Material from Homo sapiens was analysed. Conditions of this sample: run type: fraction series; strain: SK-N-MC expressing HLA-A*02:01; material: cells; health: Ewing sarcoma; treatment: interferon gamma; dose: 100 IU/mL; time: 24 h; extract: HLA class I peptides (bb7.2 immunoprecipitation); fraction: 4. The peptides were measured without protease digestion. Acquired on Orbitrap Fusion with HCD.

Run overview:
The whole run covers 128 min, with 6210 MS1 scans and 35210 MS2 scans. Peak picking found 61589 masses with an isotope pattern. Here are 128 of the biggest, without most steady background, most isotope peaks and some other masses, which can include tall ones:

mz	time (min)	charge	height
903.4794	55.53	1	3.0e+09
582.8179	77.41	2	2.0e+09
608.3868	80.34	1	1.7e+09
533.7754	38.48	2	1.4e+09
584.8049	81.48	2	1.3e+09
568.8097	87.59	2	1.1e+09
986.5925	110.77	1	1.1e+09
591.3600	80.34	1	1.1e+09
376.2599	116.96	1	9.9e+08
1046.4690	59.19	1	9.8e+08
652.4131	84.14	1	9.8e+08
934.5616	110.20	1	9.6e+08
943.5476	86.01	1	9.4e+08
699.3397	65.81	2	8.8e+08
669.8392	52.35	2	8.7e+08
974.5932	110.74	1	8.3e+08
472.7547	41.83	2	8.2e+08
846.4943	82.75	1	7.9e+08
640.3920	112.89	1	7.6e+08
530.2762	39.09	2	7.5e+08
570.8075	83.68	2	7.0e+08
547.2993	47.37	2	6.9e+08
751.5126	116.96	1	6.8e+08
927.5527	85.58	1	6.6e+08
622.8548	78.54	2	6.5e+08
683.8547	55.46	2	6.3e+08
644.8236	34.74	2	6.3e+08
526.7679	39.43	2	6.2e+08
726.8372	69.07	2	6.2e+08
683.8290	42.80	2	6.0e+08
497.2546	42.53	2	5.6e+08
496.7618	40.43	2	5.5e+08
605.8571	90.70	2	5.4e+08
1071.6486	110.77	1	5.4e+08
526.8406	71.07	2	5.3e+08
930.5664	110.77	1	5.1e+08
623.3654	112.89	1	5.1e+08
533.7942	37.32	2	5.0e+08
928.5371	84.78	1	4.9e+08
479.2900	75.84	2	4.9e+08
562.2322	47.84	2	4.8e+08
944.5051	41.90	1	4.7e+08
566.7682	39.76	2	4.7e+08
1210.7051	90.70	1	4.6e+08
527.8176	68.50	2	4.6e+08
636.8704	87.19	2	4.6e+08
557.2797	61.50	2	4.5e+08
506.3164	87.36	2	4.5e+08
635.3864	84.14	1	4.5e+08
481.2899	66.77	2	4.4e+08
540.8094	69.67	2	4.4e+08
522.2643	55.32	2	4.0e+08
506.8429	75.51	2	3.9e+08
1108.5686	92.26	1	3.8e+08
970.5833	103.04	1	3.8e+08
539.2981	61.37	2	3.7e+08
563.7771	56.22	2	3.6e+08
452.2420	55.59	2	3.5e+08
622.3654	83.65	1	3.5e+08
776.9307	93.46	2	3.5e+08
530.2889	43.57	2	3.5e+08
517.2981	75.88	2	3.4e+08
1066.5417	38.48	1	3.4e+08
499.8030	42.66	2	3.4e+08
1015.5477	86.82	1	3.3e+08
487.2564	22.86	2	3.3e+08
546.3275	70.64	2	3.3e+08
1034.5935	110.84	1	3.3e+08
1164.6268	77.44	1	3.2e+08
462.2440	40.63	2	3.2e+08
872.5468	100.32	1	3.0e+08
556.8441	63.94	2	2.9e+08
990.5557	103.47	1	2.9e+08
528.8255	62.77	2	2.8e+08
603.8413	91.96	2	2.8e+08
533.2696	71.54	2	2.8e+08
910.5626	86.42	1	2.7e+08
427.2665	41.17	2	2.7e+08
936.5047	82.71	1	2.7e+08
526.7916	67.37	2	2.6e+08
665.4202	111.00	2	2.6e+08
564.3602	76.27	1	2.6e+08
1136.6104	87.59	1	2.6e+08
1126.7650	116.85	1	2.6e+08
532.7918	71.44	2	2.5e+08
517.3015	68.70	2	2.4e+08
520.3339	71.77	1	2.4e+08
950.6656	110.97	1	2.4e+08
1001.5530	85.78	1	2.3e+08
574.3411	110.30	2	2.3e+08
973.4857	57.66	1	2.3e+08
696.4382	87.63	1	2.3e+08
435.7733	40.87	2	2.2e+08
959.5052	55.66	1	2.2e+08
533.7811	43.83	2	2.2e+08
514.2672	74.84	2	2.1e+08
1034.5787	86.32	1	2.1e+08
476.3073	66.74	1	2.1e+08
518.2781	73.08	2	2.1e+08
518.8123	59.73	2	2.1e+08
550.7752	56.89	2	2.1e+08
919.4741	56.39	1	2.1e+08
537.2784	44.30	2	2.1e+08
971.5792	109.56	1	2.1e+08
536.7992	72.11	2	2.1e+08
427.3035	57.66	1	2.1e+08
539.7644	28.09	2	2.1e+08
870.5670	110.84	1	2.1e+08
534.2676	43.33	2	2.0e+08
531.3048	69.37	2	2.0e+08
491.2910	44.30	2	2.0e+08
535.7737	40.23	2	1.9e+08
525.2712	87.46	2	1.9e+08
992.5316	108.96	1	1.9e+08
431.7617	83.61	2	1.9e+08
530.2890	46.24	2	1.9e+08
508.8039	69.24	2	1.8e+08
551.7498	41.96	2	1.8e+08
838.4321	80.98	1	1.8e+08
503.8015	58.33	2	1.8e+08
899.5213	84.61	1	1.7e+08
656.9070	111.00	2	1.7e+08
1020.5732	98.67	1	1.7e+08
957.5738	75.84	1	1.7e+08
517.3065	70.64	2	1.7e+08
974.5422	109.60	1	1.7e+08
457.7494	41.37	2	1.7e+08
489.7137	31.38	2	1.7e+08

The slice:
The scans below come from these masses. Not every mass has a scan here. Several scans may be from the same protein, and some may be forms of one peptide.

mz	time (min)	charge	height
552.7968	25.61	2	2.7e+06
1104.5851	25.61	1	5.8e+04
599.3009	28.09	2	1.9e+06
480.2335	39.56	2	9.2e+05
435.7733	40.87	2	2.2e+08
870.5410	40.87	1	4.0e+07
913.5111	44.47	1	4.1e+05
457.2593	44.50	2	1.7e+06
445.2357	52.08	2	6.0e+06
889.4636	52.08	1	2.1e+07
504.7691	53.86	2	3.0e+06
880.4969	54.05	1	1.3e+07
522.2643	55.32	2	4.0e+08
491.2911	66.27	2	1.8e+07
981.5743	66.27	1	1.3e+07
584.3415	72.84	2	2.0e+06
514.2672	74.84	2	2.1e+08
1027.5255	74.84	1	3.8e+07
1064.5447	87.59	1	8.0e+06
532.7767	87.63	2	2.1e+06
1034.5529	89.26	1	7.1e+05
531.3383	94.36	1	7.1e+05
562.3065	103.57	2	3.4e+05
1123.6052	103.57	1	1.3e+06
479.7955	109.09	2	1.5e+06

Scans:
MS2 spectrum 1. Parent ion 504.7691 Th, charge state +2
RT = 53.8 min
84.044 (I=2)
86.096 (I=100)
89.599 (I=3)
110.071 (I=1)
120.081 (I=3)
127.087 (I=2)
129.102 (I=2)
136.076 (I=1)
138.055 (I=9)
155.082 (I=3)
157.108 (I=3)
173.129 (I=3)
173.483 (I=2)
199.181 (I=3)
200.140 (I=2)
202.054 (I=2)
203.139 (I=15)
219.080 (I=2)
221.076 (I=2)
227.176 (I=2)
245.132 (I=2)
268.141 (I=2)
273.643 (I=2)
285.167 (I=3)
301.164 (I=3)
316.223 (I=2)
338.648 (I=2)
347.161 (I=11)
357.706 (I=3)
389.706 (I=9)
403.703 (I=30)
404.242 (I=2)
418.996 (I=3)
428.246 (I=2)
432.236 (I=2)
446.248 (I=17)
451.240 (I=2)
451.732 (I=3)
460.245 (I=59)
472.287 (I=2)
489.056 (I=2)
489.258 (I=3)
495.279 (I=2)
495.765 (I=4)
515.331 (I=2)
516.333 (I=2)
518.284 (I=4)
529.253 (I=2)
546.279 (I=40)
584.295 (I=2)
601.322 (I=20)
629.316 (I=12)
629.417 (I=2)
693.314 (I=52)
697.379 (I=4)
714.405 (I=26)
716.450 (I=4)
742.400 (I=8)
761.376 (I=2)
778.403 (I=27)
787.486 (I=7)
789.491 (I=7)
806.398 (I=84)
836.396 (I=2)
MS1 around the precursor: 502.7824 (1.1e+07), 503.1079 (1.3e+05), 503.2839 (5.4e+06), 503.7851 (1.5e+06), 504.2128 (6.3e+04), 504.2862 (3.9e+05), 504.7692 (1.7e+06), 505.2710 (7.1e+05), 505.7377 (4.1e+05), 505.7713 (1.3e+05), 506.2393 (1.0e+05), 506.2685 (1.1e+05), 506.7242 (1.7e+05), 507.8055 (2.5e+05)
First choice: RQFGGM[+15.9949]LLA - confident, 99%
Protein: Calcium uptake protein 1, mitochondrial (MICU1, Q9BPX6)
Peak assignments: y2 +LA 203.139, y3 +L 316.223, b2 +RQ 285.167, b3 +F 432.236, b4 +G 489.258, b4++ 245.132, b5 +G 546.279, b5++ 273.643, b6 +M[+15.9949] 693.314, b6++ 347.161, b7 +L 806.398, b7++ 403.703, b8++ +L 460.245, b2-NH3 268.141, b5-NH3 529.253, b6-CH4SO 629.316, b6-NH3++ 338.648, b7-CH4SO 742.400, b8-H2O++ 451.240, b8-NH3++ 451.732, a3 404.242, a5 518.284, a7 778.403, precursor-H2O++ 495.765, int. LL-CO 199.181, int. LL 227.176, immonium Q-NH3 84.044, immonium L/I 86.096, immonium F 120.081

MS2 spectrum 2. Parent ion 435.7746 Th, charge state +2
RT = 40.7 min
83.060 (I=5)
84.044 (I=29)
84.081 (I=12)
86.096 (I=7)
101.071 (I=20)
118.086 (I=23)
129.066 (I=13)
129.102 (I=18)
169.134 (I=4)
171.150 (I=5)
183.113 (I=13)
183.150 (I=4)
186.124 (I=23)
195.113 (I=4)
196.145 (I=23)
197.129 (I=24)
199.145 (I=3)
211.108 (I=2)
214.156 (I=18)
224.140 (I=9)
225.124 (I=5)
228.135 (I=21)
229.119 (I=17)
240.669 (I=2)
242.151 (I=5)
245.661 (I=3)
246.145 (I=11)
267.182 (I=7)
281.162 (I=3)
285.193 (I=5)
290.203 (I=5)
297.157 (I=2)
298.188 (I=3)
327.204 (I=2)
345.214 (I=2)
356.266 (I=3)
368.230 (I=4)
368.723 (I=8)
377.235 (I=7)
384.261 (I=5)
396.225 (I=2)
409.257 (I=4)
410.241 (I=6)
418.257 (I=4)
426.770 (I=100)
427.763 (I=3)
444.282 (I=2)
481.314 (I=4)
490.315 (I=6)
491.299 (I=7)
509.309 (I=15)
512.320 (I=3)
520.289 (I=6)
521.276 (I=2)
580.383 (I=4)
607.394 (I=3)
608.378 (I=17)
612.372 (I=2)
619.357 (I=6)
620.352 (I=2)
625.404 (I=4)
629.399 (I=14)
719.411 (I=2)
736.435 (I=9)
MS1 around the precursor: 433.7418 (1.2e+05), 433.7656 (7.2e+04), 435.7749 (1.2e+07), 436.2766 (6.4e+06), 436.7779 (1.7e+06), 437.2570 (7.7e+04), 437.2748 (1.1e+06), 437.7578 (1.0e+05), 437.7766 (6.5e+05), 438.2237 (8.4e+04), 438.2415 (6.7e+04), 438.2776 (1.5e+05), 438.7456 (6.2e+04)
First choice: QIGKVVQV - confident, 99%
Protein: Ribosomal protein uL24-like (RPL26L1, Q9UNX3) (or a close relative)
Peak assignments: y1 +V 118.086, y2 +Q 246.145, y3 +V 345.214, y4 +V 444.282, y6 +GK 629.399, b2 +QI 242.151, b6 625.404, b7++ +Q 377.235, y2-H2O 228.135, y2-NH3 229.119, y3-H2O 327.204, y6-NH3 612.372, b2-H2O 224.140, b2-NH3 225.124, b3-H2O 281.162, b4-H2O 409.257, b4-NH3 410.241, b5-NH3 509.309, b6-H2O 607.394, b6-NH3 608.378, b7-NH3 736.435, b7-H2O++ 368.230, b7-NH3++ 368.723, a1 101.071, a2 214.156, precursor-H2O++ 426.770, int. VV-CO 171.150, int. GK 186.124, int. VV 199.145, int. GKV 285.193, int. GKVV 384.261, immonium Q-NH3 84.044, immonium K-NH3 84.081, immonium L/I 86.096

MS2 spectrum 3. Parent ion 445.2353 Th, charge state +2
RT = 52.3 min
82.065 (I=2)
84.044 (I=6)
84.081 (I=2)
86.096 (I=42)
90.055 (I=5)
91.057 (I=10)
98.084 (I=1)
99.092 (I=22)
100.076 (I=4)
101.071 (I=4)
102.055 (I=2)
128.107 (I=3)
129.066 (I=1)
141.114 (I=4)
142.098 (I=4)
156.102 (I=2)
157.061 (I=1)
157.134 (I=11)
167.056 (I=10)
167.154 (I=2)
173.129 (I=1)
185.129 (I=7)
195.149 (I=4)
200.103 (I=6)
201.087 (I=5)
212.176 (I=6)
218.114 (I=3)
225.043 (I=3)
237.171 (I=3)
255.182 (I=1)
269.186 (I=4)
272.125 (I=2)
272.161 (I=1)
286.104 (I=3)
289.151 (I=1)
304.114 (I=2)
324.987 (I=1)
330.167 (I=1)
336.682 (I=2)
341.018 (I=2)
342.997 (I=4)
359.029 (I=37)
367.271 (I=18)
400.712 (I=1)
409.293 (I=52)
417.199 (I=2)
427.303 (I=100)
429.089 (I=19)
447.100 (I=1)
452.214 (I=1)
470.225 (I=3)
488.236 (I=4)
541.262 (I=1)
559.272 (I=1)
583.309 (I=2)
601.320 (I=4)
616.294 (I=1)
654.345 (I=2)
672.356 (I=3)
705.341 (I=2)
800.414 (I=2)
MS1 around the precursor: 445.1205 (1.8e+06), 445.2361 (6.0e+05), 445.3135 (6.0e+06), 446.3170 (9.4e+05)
First choice: ALSSELAQA - confident, 99%
Protein: Radixin (RDX, P35241)
Peak assignments: y1 +A 90.055, y2 +Q 218.114, y3 +A 289.151, y7 705.341, b2 +AL 185.129, b3 +S 272.161, b5 +SE 488.236, b6 +L 601.320, b7 +A 672.356, b8 +Q 800.414, y2-H2O 200.103, y2-NH3 201.087, y3-NH3 272.125, b5-H2O 470.225, b6-H2O 583.309, b7-H2O 654.345, a2 157.134, int. SSE-H2O 286.104, int. SSE 304.114, int. SEL 330.167, int. LSSE 417.199, immonium E-H2O 84.044, immonium L/I 86.096, immonium Q 101.071, immonium E 102.055

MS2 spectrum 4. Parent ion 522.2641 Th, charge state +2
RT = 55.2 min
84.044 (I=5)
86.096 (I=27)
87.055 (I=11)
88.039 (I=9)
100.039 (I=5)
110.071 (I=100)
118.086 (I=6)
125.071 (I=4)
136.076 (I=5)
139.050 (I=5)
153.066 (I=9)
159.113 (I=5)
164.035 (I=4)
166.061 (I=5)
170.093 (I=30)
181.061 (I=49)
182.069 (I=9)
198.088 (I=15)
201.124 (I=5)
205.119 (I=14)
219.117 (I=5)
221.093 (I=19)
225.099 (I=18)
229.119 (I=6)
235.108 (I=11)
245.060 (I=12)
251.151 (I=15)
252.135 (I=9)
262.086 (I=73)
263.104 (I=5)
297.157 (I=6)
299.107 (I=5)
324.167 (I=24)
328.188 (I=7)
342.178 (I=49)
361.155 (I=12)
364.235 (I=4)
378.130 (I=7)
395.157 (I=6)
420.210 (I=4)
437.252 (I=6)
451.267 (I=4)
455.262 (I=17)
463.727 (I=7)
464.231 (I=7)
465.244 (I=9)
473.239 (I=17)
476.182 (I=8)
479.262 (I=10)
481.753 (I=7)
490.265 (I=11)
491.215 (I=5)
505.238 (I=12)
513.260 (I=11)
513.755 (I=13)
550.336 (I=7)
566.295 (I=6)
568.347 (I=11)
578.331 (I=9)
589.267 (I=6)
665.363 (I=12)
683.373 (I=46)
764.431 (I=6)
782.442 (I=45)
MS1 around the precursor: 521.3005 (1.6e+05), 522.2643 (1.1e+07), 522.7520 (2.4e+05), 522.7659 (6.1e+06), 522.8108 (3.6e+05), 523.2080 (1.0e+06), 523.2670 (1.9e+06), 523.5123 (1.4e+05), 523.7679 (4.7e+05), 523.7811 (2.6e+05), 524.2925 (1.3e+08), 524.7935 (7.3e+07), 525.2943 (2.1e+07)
First choice: NM[+15.9949]VDIIHSV - confident, 99%
Protein: Propionyl-CoA carboxylase beta chain, mitochondrial (PCCB, P05166)
Peak assignments: y1 +V 118.086, y2 +S 205.119, y3 +H 342.178, y4 +I 455.262, y5 +I 568.347, y6 +D 683.373, y7 +V 782.442, y8++ +M[+15.9949] 465.244, b2 +NM[+15.9949] 262.086, b3 +V 361.155, b4 +D 476.182, b5 +I 589.267, b7++ +IH 420.210, b8++ +S 463.727, y3-H2O 324.167, y4-H2O 437.252, y5-H2O 550.336, y6-H2O 665.363, y7-H2O 764.431, b2-CH4SO 198.088, b2-NH3 245.060, b3-CH4SO 297.157, a1 87.055, precursor-CH4SO++ 490.265, precursor-H2O++ 513.260, precursor-NH3++ 513.755, int. DI-CO 201.124, int. HS 225.099, int. DI 229.119, int. IH 251.151, int. VDI 328.188, int. IIH 364.235, int. IIHS 451.267, int. DIIH 479.262, immonium L/I 86.096, immonium D 88.039, immonium H 110.071, b8++ M+1 464.231

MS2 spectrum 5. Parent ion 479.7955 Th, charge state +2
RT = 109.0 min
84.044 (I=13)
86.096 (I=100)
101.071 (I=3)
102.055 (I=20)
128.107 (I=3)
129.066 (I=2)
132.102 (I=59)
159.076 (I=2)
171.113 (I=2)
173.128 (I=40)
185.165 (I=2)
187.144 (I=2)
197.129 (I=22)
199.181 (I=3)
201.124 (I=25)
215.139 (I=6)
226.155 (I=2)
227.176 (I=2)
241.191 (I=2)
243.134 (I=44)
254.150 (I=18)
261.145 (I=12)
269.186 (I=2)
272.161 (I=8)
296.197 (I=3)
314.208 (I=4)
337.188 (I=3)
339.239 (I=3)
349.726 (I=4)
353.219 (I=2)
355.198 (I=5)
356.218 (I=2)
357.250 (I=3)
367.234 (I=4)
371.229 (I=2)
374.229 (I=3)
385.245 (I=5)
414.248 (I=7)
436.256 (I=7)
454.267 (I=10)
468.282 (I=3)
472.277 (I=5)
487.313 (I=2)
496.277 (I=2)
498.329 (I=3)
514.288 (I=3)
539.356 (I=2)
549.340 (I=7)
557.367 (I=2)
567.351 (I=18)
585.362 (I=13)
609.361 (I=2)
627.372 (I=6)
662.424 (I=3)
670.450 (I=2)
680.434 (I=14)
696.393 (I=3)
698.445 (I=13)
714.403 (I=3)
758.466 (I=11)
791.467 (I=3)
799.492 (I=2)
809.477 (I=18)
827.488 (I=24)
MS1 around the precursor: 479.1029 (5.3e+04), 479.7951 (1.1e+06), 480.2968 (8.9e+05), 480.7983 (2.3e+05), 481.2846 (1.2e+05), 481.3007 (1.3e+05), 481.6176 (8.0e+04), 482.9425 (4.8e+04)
First choice: TVLATVLEL - confident, 99%
Protein: 11-beta-hydroxysteroid dehydrogenase type 2 (HSD11B2, P80365)
Peak assignments: y1 +L 132.102, y2 +E 261.145, y3 +L 374.229, y7 758.466, b2 +TV 201.124, b3 +L 314.208, b4 +A 385.245, b6 +TV 585.362, b7 +L 698.445, b8 +E 827.488, y2-H2O 243.134, y3-H2O 356.218, y6-H2O 627.372, b3-H2O 296.197, b4-H2O 367.234, b5-H2O 468.282, b6-H2O 567.351, b7-H2O 680.434, b8-H2O 809.477, a2 173.128, a4 357.250, a6 557.367, a7 670.450, a8 799.492, int. ATV-H2O 254.150, int. ATV 272.161, immonium E-H2O 84.044, immonium L/I 86.096, immonium E 102.055

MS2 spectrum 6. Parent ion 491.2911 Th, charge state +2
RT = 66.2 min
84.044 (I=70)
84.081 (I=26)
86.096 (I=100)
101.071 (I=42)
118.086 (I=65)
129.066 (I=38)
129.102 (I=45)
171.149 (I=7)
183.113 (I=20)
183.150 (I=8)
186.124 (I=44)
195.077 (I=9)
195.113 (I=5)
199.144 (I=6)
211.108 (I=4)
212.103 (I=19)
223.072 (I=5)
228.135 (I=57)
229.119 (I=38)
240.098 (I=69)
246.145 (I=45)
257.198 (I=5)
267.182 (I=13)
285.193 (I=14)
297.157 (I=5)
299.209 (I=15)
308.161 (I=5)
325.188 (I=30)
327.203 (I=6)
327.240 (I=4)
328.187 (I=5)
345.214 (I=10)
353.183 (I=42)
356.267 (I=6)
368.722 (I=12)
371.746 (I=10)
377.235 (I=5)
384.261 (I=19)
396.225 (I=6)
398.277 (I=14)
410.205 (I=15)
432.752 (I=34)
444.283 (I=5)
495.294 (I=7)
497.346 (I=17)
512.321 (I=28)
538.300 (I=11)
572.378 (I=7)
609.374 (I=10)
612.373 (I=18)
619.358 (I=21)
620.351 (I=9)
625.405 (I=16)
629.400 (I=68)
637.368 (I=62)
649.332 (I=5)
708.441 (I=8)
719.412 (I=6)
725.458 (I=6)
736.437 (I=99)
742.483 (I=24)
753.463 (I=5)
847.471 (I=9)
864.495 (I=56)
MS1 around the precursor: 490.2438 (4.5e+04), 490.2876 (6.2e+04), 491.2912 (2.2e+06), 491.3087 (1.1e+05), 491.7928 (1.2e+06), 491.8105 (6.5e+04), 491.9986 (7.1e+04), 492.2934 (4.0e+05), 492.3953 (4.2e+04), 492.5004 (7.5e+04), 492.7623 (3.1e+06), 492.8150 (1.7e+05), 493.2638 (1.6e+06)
Against scan 2, the neutral mass is about 111.03 Da heavier. Recurring here: scan 2's y1, y2, y3, y4 and y6. Shifted by that mass, divided by the ion's charge: scan 2's b2 to 353.183 (b3 here), b6 to 736.437 (b7 here), b7++ to 432.752 (b8++ here).
First choice: [-17.0265]-QQIGKVVQV - confident, 99%
Protein: Ribosomal protein uL24-like (RPL26L1, Q9UNX3) (or a close relative)
Peak assignments: y1 +V 118.086, y2 +Q 246.145, y3 +V 345.214, y4 +V 444.283, y5 +K 572.378, y6 +G 629.400, y7 +I 742.483, y7++ 371.746, b2 +[-17.0265]-QQ 240.098, b3 +I 353.183, b4 +G 410.205, b5 +K 538.300, b6 +V 637.368, b7 +V 736.437, b7++ 368.722, b8 +Q 864.495, b8++ 432.752, y2-H2O 228.135, y2-NH3 229.119, y3-H2O 327.203, y3-NH3 328.187, y6-NH3 612.373, y7-NH3 725.458, b2-NH3 223.072, b6-H2O 619.358, b7-NH3 719.412, b8-NH3 847.471, a1 84.044, a2 212.103, a3 325.188, a6 609.374, a7 708.441, int. VV-CO 171.149, int. GK 186.124, int. VV 199.144, int. GKV 285.193, int. IGK 299.209, int. KVV 327.240, int. GKVV 384.261, int. IGKV 398.277, immonium K-NH3 84.081, immonium L/I 86.096, immonium Q 101.071

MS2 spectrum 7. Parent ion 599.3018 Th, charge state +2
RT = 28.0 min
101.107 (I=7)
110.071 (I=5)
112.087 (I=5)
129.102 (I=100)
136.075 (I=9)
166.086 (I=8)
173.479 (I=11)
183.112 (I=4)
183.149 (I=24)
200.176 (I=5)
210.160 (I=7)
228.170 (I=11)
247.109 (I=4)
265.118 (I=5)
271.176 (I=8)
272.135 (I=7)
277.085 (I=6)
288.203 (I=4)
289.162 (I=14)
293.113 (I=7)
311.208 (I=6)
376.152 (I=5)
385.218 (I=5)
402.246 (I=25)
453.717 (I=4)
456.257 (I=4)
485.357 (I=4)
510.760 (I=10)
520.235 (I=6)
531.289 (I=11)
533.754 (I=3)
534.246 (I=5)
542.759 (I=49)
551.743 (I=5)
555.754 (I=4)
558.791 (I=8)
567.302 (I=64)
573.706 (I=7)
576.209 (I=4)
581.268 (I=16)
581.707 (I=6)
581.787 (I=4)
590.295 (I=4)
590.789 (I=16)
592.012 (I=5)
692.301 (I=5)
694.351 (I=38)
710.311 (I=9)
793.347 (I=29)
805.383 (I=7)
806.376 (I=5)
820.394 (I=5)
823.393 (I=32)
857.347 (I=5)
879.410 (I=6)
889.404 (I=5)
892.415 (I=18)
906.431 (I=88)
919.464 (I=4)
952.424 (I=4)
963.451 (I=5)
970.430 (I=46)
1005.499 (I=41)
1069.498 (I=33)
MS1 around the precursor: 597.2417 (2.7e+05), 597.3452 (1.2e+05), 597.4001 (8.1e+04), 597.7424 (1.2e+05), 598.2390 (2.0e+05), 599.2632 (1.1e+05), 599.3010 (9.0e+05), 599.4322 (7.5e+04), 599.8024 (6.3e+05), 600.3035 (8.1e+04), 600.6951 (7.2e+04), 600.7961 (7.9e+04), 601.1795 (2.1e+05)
First choice: KVM[+15.9949]EYENRI - confident, 99%
Protein: Calcium uptake protein 1, mitochondrial (MICU1, Q9BPX6)
Peak assignments: y2 +RI 288.203, y3 +N 402.246, y4 +E 531.289, y5 +Y 694.351, y6 +E 823.393, y7 +M[+15.9949] 970.430, y8 +V 1069.498, b2 +KV 228.170, b8++ 533.754, y2-NH3 271.176, y3-NH3 385.218, y6-H2O 805.383, y7-CH4SO 906.431, y7-H2O 952.424, y8-CH4SO 1005.499, b2-H2O 210.160, b3-CH4SO 311.208, a1 101.107, a2 200.176, precursor-CH4SO++ 567.302, precursor-H2O++ 590.295, precursor-NH3++ 590.789, int. VM[+15.9949]E 376.152, immonium R-NH3 112.087, immonium Y 136.075

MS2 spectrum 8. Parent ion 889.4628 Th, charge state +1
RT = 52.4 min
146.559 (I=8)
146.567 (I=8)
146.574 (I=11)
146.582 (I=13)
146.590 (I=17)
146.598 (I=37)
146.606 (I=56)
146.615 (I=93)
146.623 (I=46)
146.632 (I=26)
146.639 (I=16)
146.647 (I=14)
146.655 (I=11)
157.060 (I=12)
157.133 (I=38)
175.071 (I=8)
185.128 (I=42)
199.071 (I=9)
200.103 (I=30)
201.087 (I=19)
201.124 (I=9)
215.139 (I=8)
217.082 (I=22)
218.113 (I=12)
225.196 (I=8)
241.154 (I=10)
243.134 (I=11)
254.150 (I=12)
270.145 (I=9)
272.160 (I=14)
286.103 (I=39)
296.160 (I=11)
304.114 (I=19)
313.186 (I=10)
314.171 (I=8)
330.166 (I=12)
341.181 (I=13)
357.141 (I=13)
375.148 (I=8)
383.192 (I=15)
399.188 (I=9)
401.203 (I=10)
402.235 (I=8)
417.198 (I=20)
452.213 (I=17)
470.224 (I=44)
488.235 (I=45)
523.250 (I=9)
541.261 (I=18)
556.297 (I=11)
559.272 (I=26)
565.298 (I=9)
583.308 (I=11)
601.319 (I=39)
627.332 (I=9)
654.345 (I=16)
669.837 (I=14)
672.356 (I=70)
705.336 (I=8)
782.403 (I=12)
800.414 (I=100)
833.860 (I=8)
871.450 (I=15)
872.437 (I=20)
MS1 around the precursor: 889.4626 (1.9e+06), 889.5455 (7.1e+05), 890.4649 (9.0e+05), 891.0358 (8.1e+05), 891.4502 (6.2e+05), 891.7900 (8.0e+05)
The same neutral mass as scan 3, at another charge and at about the same time. The peaks in common include scan 3's b2, b3, b5, b6, b7, b8, y2 and y7.
First choice: ALSSELAQA - confident, 99%
Protein: Radixin (RDX, P35241)
Peak assignments: y2 +QA 218.113, y4 +LA 402.235, y7 +SSE 705.336, b2 +AL 185.128, b3 +S 272.160, b5 +SE 488.235, b6 +L 601.319, b7 +A 672.356, b8 +Q 800.414, y2-H2O 200.103, b4-H2O 341.181, b5-H2O 470.224, b6-H2O 583.308, b7-H2O 654.345, b8-H2O 782.403, a2 157.133, precursor-H2O 871.450, precursor-NH3 872.437, int. SSE-H2O 286.103, int. ELA-H2O 296.160, int. SSE 304.114, int. LAQ 313.186, int. ELA 314.171, int. SEL 330.166, int. SELA 401.203, int. LSSE 417.198

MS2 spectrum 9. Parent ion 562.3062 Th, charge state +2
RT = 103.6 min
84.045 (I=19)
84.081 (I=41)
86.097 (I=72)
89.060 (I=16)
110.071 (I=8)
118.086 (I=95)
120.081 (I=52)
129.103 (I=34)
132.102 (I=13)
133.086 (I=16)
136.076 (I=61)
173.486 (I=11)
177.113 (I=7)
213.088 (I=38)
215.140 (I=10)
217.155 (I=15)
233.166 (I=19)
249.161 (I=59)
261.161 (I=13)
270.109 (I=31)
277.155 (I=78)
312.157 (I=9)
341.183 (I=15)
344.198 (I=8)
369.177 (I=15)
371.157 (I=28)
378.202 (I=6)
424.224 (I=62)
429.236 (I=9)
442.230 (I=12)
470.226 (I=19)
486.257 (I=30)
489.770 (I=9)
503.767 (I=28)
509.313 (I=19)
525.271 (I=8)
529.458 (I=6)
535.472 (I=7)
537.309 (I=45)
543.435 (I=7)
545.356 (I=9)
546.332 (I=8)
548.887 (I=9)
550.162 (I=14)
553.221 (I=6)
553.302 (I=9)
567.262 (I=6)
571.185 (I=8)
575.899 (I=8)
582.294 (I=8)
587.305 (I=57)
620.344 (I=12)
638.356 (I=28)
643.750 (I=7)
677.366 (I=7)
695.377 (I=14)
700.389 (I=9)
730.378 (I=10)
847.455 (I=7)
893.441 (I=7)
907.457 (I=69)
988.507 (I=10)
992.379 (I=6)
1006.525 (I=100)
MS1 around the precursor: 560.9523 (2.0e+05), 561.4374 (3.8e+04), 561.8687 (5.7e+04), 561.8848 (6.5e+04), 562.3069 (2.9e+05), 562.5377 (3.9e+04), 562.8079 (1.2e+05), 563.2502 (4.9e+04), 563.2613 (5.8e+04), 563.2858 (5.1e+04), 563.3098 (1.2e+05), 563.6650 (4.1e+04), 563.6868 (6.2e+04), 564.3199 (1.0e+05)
First choice: YLFITGPDVV - confident, 99%
Protein: Propionyl-CoA carboxylase beta chain, mitochondrial (PCCB, P05166)
Peak assignments: y1 +V 118.086, y2 +V 217.155, y4 +PD 429.236, y5 +G 486.257, y6 +T 587.305, y7 +I 700.389, y8 +F 847.455, b2 +YL 277.155, b3 +F 424.224, b4 +I 537.309, b5 +T 638.356, b6 +G 695.377, b8 +PD 907.457, b9 +V 1006.525, b5-H2O 620.344, b6-H2O 677.366, b9-H2O 988.507, a2 249.161, a4 509.313, precursor-H2O++ 553.302, int. PD 213.088, int. IT 215.140, int. LF-CO 233.166, int. LF 261.161, int. GPD 270.109, int. PDV 312.157, int. GPDV 369.177, int. TGPD 371.157, immonium L/I 86.097, immonium F 120.081, immonium Y 136.076

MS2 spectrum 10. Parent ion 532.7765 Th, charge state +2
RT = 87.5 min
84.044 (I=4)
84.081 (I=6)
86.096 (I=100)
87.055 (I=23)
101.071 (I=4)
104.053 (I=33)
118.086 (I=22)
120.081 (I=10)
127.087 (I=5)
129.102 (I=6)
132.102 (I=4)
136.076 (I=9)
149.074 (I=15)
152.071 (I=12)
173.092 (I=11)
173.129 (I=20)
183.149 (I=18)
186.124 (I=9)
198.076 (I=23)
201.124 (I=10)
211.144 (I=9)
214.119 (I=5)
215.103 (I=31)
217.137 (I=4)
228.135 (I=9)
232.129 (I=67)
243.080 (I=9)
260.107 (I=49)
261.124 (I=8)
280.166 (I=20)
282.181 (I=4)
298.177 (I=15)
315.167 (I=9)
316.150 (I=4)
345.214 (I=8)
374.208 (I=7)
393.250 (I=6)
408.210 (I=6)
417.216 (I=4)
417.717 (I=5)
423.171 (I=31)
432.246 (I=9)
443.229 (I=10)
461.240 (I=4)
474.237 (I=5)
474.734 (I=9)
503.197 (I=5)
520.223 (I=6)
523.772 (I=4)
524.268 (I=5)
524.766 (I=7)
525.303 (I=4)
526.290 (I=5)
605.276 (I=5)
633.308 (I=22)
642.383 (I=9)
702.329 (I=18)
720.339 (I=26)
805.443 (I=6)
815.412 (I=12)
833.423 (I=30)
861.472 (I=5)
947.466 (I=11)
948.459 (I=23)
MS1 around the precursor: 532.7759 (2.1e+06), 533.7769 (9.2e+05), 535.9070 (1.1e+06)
First choice: MQYPISINV - confident, 99%
Protein: Lymphocyte antigen 96 (LY96, Q9Y6Y9)
Peak assignments: y1 +V 118.086, y2 +N 232.129, y3 +I 345.214, y4 +S 432.246, y6 +PI 642.383, y7 +Y 805.443, b2 +MQ 260.107, b3 +Y 423.171, b4 +P 520.223, b5 +I 633.308, b6 +S 720.339, b7 +I 833.423, b8 +N 947.466, y2-H2O 214.119, y2-NH3 215.103, b2-NH3 243.080, b4-NH3 503.197, b6-H2O 702.329, b7-H2O 815.412, precursor-H2O++ 523.772, precursor-NH3++ 524.268, int. IS-CO 173.129, int. PI-CO 183.149, int. IS 201.124, int. PI 211.144, int. IN 228.135, int. YP 261.124, int. PIS-H2O 280.166, int. PIS 298.177, int. SIN 315.167, int. YPI 374.208, int. YPIS 461.240, int. PISIN 525.303, immonium Q-NH3 84.044, immonium L/I 86.096, immonium N 87.055, immonium Q 101.071, immonium M 104.053, immonium Y 136.076

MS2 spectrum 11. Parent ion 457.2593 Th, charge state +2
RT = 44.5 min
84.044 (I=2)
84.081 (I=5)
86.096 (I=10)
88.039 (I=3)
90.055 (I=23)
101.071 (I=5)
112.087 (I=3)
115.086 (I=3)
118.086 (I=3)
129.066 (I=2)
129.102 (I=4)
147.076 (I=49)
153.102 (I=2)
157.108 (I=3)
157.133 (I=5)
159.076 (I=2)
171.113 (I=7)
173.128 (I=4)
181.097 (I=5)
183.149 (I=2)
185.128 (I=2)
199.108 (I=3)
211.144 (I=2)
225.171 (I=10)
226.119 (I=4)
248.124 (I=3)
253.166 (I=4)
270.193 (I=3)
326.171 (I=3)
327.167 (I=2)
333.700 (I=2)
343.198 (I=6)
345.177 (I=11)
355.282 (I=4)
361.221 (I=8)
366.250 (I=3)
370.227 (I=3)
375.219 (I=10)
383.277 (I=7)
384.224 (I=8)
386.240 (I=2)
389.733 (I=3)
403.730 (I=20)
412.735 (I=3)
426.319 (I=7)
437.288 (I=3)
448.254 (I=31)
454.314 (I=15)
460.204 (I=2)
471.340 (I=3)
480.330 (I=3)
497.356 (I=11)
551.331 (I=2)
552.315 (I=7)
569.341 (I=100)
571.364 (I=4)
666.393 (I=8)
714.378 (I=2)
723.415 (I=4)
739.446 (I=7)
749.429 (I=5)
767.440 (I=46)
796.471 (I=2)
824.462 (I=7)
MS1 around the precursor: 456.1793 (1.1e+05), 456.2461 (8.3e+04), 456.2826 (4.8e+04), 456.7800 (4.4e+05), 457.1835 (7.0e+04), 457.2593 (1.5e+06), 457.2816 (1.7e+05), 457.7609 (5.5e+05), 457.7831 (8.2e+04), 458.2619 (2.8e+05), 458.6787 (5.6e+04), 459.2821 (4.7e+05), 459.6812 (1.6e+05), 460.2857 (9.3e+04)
First choice: RLLADPTGA - confident, 99%
Protein: Peroxiredoxin-5, mitochondrial (PRDX5, P30044)
Peak assignments: y1 +A 90.055, y2 +G 147.076, y3 +T 248.124, y4 +P 345.177, y5 +D 460.204, b2 +RL 270.193, b3 +L 383.277, b4 +A 454.314, b5 +D 569.341, b6 +P 666.393, b6++ 333.700, b7 +T 767.440, b7++ 384.224, b8 +G 824.462, b8++ 412.735, y2-H2O 129.066, y4-H2O 327.167, b2-NH3 253.166, b3-NH3 366.250, b4-NH3 437.288, b5-H2O 551.331, b5-NH3 552.315, b7-H2O 749.429, b7-H2O++ 375.219, b8-H2O++ 403.730, a3 355.282, a4 426.319, a7 739.446, a8 796.471, precursor-H2O++ 448.254, int. LA-CO 157.133, int. TG 159.076, int. PT-CO 171.113, int. PT-H2O 181.097, int. LA 185.128, int. PT 199.108, immonium L/I 86.096, immonium D 88.039, immonium R-NH3 112.087

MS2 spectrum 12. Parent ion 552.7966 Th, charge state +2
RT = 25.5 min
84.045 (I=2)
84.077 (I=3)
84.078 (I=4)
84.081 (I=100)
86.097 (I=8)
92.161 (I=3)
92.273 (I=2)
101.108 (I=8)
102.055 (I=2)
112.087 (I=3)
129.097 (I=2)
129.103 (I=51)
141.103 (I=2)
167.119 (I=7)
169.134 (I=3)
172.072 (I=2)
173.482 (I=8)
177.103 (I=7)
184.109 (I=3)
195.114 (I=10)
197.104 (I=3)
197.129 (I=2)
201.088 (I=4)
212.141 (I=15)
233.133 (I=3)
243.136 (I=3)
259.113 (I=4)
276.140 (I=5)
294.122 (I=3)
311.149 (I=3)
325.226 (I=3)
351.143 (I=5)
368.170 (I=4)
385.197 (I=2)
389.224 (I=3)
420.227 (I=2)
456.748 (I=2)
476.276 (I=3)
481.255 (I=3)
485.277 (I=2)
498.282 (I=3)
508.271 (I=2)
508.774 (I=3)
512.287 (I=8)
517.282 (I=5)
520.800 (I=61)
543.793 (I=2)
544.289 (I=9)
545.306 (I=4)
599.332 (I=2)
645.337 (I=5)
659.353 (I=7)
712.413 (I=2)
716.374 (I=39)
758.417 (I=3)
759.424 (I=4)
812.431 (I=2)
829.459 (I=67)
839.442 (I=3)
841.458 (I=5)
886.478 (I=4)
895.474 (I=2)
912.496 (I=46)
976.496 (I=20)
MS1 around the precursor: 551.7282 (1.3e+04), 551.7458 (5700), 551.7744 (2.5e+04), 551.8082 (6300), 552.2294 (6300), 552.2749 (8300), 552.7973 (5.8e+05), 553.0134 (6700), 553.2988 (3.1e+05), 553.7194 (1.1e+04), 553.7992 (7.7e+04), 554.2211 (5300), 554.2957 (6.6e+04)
First choice: KM[+15.9949]LGNGRLEA - confident, 99%
Protein: Eukaryotic translation initiation factor 1A, Y-chromosomal (EIF1AY, O14602) (or a close relative)
Peak assignments: y5 545.306, y6 +N 659.353, y7 +G 716.374, y8 +L 829.459, y9 +M[+15.9949] 976.496, b2 +KM[+15.9949] 276.140, b3 +L 389.224, b9++ 508.271, y2-H2O 201.088, y8-NH3 812.431, y9-CH4SO 912.496, b2-CH4SO 212.141, b2-NH3 259.113, b3-CH4SO 325.226, a1 101.108, precursor-CH4SO++ 520.800, precursor-H2O++ 543.793, precursor-NH3++ 544.289, int. GNGR 385.197, immonium E-H2O 84.045, immonium K-NH3 84.081, immonium L/I 86.097, immonium E 102.055, immonium R-NH3 112.087

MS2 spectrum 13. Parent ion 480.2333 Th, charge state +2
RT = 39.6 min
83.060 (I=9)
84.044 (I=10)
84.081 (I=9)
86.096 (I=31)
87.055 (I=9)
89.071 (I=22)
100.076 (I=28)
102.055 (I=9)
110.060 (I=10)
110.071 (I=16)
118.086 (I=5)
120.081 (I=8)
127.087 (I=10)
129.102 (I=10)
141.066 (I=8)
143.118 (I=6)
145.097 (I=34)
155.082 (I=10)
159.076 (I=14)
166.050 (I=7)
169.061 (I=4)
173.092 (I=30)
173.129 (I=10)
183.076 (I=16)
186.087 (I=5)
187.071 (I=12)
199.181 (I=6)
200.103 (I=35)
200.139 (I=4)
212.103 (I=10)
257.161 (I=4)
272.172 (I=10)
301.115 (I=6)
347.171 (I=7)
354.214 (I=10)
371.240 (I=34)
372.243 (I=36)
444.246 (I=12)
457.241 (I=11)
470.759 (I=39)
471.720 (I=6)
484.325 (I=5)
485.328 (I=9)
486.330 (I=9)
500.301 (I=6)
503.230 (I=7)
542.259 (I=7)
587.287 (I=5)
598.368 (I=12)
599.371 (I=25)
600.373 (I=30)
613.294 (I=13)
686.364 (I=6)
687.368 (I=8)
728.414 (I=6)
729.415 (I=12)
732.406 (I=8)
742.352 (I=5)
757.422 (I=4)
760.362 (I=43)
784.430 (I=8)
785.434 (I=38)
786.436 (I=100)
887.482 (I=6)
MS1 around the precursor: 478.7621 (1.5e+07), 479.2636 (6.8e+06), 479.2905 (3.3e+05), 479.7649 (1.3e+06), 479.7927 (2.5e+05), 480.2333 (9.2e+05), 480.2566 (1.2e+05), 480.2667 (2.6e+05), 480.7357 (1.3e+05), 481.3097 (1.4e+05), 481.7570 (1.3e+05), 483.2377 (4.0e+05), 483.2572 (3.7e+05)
First choice: AQFAGDHTL - probable, 90%
Protein: Lysine-specific histone demethylase 2 (KDM1B, Q8NB78)
Peak assignments: y5 542.259, y6 +A 613.294, y7 +F 760.362, b2 +AQ 200.103, b3 +F 347.171, y7-H2O 742.352, b2-NH3 183.076, precursor-NH3++ 471.720, immonium Q-NH3 84.044, immonium L/I 86.096, immonium H 110.071, immonium F 120.081
Another precursor seems to contribute: ATGENLPRV (2+), giving y1 118.086, b2 173.092, y3 371.240, y4 484.325, y5 598.368, y7 784.430

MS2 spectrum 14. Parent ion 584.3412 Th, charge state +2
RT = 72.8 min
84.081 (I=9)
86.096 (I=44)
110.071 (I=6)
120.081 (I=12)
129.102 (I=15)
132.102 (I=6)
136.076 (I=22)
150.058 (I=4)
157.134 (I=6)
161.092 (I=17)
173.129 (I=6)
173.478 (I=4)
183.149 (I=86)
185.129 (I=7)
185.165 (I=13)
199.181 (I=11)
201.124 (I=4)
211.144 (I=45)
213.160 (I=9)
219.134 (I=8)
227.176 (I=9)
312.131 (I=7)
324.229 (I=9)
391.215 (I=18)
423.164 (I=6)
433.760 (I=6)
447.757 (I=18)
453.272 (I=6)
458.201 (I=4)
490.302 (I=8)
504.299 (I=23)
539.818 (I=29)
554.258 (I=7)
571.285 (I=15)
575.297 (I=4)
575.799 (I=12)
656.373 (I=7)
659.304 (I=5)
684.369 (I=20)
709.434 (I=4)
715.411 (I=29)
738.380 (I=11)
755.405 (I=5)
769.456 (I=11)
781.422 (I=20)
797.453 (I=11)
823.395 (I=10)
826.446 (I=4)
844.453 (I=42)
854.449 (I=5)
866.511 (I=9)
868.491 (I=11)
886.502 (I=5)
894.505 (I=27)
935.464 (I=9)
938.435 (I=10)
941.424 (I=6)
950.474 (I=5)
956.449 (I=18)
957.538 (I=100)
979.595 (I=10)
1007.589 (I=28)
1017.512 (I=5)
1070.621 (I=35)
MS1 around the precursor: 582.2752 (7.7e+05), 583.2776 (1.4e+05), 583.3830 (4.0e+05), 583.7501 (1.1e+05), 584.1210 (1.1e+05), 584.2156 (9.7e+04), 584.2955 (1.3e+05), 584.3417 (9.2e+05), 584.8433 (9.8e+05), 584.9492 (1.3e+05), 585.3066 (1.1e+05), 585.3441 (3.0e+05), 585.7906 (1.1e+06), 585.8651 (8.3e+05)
First choice: PLLEGRDLLAA - confident, 99%
Protein: ATP-dependent RNA helicase DDX18 (DDX18, Q9NVP1)
Peak assignments: y2 +AA 161.092, y7 715.411, y8 +E 844.453, y9 +L 957.538, y10 +L 1070.621, b2 +PL 211.144, b3 +L 324.229, b4 +E 453.272, b7 +GRD 781.422, b7++ 391.215, b8 +L 894.505, b8++ 447.757, b9 +L 1007.589, b9++ 504.299, b10++ +A 539.818, y8-H2O 826.446, a2 183.149, a8 866.511, a9 979.595, int. LA-CO 157.134, int. LA 185.129, int. LL-CO 199.181, int. LL 227.176, int. EGRD 458.201, immonium L/I 86.096

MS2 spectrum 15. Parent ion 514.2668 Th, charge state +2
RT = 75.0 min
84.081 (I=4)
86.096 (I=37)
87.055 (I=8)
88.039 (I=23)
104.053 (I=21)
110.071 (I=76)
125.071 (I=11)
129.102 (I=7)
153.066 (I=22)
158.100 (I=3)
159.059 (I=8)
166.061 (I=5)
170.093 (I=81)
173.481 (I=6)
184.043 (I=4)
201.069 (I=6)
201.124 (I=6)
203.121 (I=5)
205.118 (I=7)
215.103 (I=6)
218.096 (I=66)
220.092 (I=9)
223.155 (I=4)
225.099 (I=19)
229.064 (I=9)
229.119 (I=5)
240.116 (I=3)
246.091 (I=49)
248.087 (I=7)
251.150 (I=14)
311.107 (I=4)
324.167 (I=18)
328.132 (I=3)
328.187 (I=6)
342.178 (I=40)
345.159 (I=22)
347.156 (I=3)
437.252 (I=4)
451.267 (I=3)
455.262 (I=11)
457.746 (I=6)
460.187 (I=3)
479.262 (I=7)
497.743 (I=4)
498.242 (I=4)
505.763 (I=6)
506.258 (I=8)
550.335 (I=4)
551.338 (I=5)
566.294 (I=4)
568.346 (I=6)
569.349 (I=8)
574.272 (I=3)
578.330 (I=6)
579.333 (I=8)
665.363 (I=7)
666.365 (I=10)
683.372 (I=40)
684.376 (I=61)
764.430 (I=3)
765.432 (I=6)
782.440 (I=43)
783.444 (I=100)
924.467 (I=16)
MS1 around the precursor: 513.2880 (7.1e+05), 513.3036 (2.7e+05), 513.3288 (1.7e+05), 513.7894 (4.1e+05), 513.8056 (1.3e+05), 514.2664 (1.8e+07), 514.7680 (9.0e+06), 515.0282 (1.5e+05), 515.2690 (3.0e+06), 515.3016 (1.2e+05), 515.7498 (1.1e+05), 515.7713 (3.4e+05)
Against scan 4, the neutral mass is about 15.99 Da lighter. Shared peaks include scan 4's y2, y3, y4, y5, y6 and y7. Shifted by that mass: scan 4's b2 to 246.091, b3 to 345.159, b4 to 460.187.
First choice: NMVDIIHSV - confident, 99%
Protein: Propionyl-CoA carboxylase beta chain, mitochondrial (PCCB, P05166)
Peak assignments: y2 +SV 205.118, y3 +H 342.178, y4 +I 455.262, y5 +I 568.346, y6 +D 683.372, y7 +V 782.440, b2 +NM 246.091, b3 +V 345.159, b4 +D 460.187, y3-H2O 324.167, y4-H2O 437.252, y5-H2O 550.335, y6-H2O 665.363, y7-H2O 764.430, b2-NH3 229.064, b3-NH3 328.132, a1 87.055, a2 218.096, int. DI-CO 201.124, int. VD 215.103, int. IH-CO 223.155, int. HS 225.099, int. DI 229.119, int. IH 251.150, int. VDI 328.187, int. IIHS 451.267, int. DIIH 479.262, immonium L/I 86.096, immonium D 88.039, immonium M 104.053, immonium H 110.071

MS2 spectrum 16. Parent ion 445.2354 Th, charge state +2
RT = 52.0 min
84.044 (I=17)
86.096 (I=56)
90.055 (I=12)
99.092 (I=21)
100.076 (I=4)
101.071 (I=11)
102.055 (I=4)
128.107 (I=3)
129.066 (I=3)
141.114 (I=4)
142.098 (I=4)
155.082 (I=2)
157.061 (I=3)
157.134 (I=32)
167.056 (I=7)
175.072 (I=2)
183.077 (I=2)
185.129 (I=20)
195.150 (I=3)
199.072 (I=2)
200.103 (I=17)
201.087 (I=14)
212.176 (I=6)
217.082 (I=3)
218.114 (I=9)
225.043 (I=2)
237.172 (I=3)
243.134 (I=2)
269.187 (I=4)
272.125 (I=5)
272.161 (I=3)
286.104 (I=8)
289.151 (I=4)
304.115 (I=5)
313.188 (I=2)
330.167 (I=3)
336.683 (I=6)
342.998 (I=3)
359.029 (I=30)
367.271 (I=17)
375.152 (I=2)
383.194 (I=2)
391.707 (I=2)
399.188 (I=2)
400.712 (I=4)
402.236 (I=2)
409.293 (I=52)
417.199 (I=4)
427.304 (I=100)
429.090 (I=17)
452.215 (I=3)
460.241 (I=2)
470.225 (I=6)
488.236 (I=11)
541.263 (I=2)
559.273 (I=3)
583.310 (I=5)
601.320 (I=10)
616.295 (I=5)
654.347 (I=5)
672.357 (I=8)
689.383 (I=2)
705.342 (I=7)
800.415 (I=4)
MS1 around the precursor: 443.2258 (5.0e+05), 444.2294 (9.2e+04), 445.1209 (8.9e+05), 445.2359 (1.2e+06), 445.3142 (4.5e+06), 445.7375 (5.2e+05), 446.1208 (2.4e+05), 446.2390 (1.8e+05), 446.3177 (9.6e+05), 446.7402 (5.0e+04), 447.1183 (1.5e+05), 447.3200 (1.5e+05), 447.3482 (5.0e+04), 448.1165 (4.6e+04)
Same precursor as scan 3 and at about the same time. Shared peaks include scan 3's b5, b6, b7, b8, y1, y2, y3 and y7.
First choice: ALSSELAQA - confident, 99%
Protein: Radixin (RDX, P35241)
Peak assignments: y1 +A 90.055, y2 +Q 218.114, y3 +A 289.151, y4 +L 402.236, y7 +SSE 705.342, b2 +AL 185.129, b3 +S 272.161, b5 +SE 488.236, b6 +L 601.320, b7 +A 672.357, b8 +Q 800.415, y2-H2O 200.103, y2-NH3 201.087, y3-NH3 272.125, b5-H2O 470.225, b6-H2O 583.310, b7-H2O 654.347, a2 157.134, a5 460.241, int. SSE-H2O 286.104, int. SSE 304.115, int. LAQ 313.188, int. SEL 330.167, int. LSSE 417.199, immonium E-H2O 84.044, immonium L/I 86.096, immonium Q 101.071, immonium E 102.055

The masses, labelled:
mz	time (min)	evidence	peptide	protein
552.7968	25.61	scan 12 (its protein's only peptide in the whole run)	KM[+15.9949]LGNGRLEA	EIF1AY (or a close relative) (rests on one peptide)
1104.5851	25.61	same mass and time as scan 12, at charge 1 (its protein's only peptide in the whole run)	KM[+15.9949]LGNGRLEA	EIF1AY (or a close relative) (rests on one peptide)
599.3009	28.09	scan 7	KVM[+15.9949]EYENRI	MICU1
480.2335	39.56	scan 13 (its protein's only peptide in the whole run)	AQFAGDHTL	KDM1B (rests on one peptide)
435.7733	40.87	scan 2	QIGKVVQV	RPL26L1 (or a close relative)
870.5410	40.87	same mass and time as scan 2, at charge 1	QIGKVVQV	RPL26L1 (or a close relative)
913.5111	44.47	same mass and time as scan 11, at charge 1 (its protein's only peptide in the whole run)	RLLADPTGA	PRDX5 (rests on one peptide)
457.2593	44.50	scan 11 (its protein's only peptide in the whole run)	RLLADPTGA	PRDX5 (rests on one peptide)
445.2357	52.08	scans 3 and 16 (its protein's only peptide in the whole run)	ALSSELAQA	RDX (rests on one peptide)
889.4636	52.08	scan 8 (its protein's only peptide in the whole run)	ALSSELAQA	RDX (rests on one peptide)
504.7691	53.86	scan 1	RQFGGM[+15.9949]LLA	MICU1
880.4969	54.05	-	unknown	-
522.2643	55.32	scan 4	NM[+15.9949]VDIIHSV	PCCB
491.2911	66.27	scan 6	[-17.0265]-QQIGKVVQV	RPL26L1 (or a close relative)
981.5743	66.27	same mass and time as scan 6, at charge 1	[-17.0265]-QQIGKVVQV	RPL26L1 (or a close relative)
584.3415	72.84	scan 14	PLLEGRDLLAA	DDX18
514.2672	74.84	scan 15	NMVDIIHSV	PCCB
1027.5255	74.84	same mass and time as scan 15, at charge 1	NMVDIIHSV	PCCB
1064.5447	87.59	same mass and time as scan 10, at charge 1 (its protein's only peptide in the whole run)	MQYPISINV	LY96 (rests on one peptide)
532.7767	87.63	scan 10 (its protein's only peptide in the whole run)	MQYPISINV	LY96 (rests on one peptide)
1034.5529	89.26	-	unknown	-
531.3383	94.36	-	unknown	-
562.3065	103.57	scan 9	YLFITGPDVV	PCCB
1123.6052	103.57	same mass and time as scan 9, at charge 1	YLFITGPDVV	PCCB
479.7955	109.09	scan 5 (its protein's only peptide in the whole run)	TVLATVLEL	HSD11B2 (rests on one peptide)

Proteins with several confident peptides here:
- Scans 1 and 7: 2 peptides of Calcium uptake protein 1, mitochondrial (MICU1, Q9BPX6). These scans cover residues 110-118 and 325-333 of its 476 residues.
- Scans 2 and 6: 2 peptides of Ribosomal protein uL24-like (RPL26L1, Q9UNX3). These scans cover residues 65-73 of its 145 residues. Each could also come from a close relative.
- Scans 4, 9 and 15: 2 peptides of Propionyl-CoA carboxylase beta chain, mitochondrial (PCCB, P05166). These scans cover residues 222-231 and 315-323 of its 539 residues.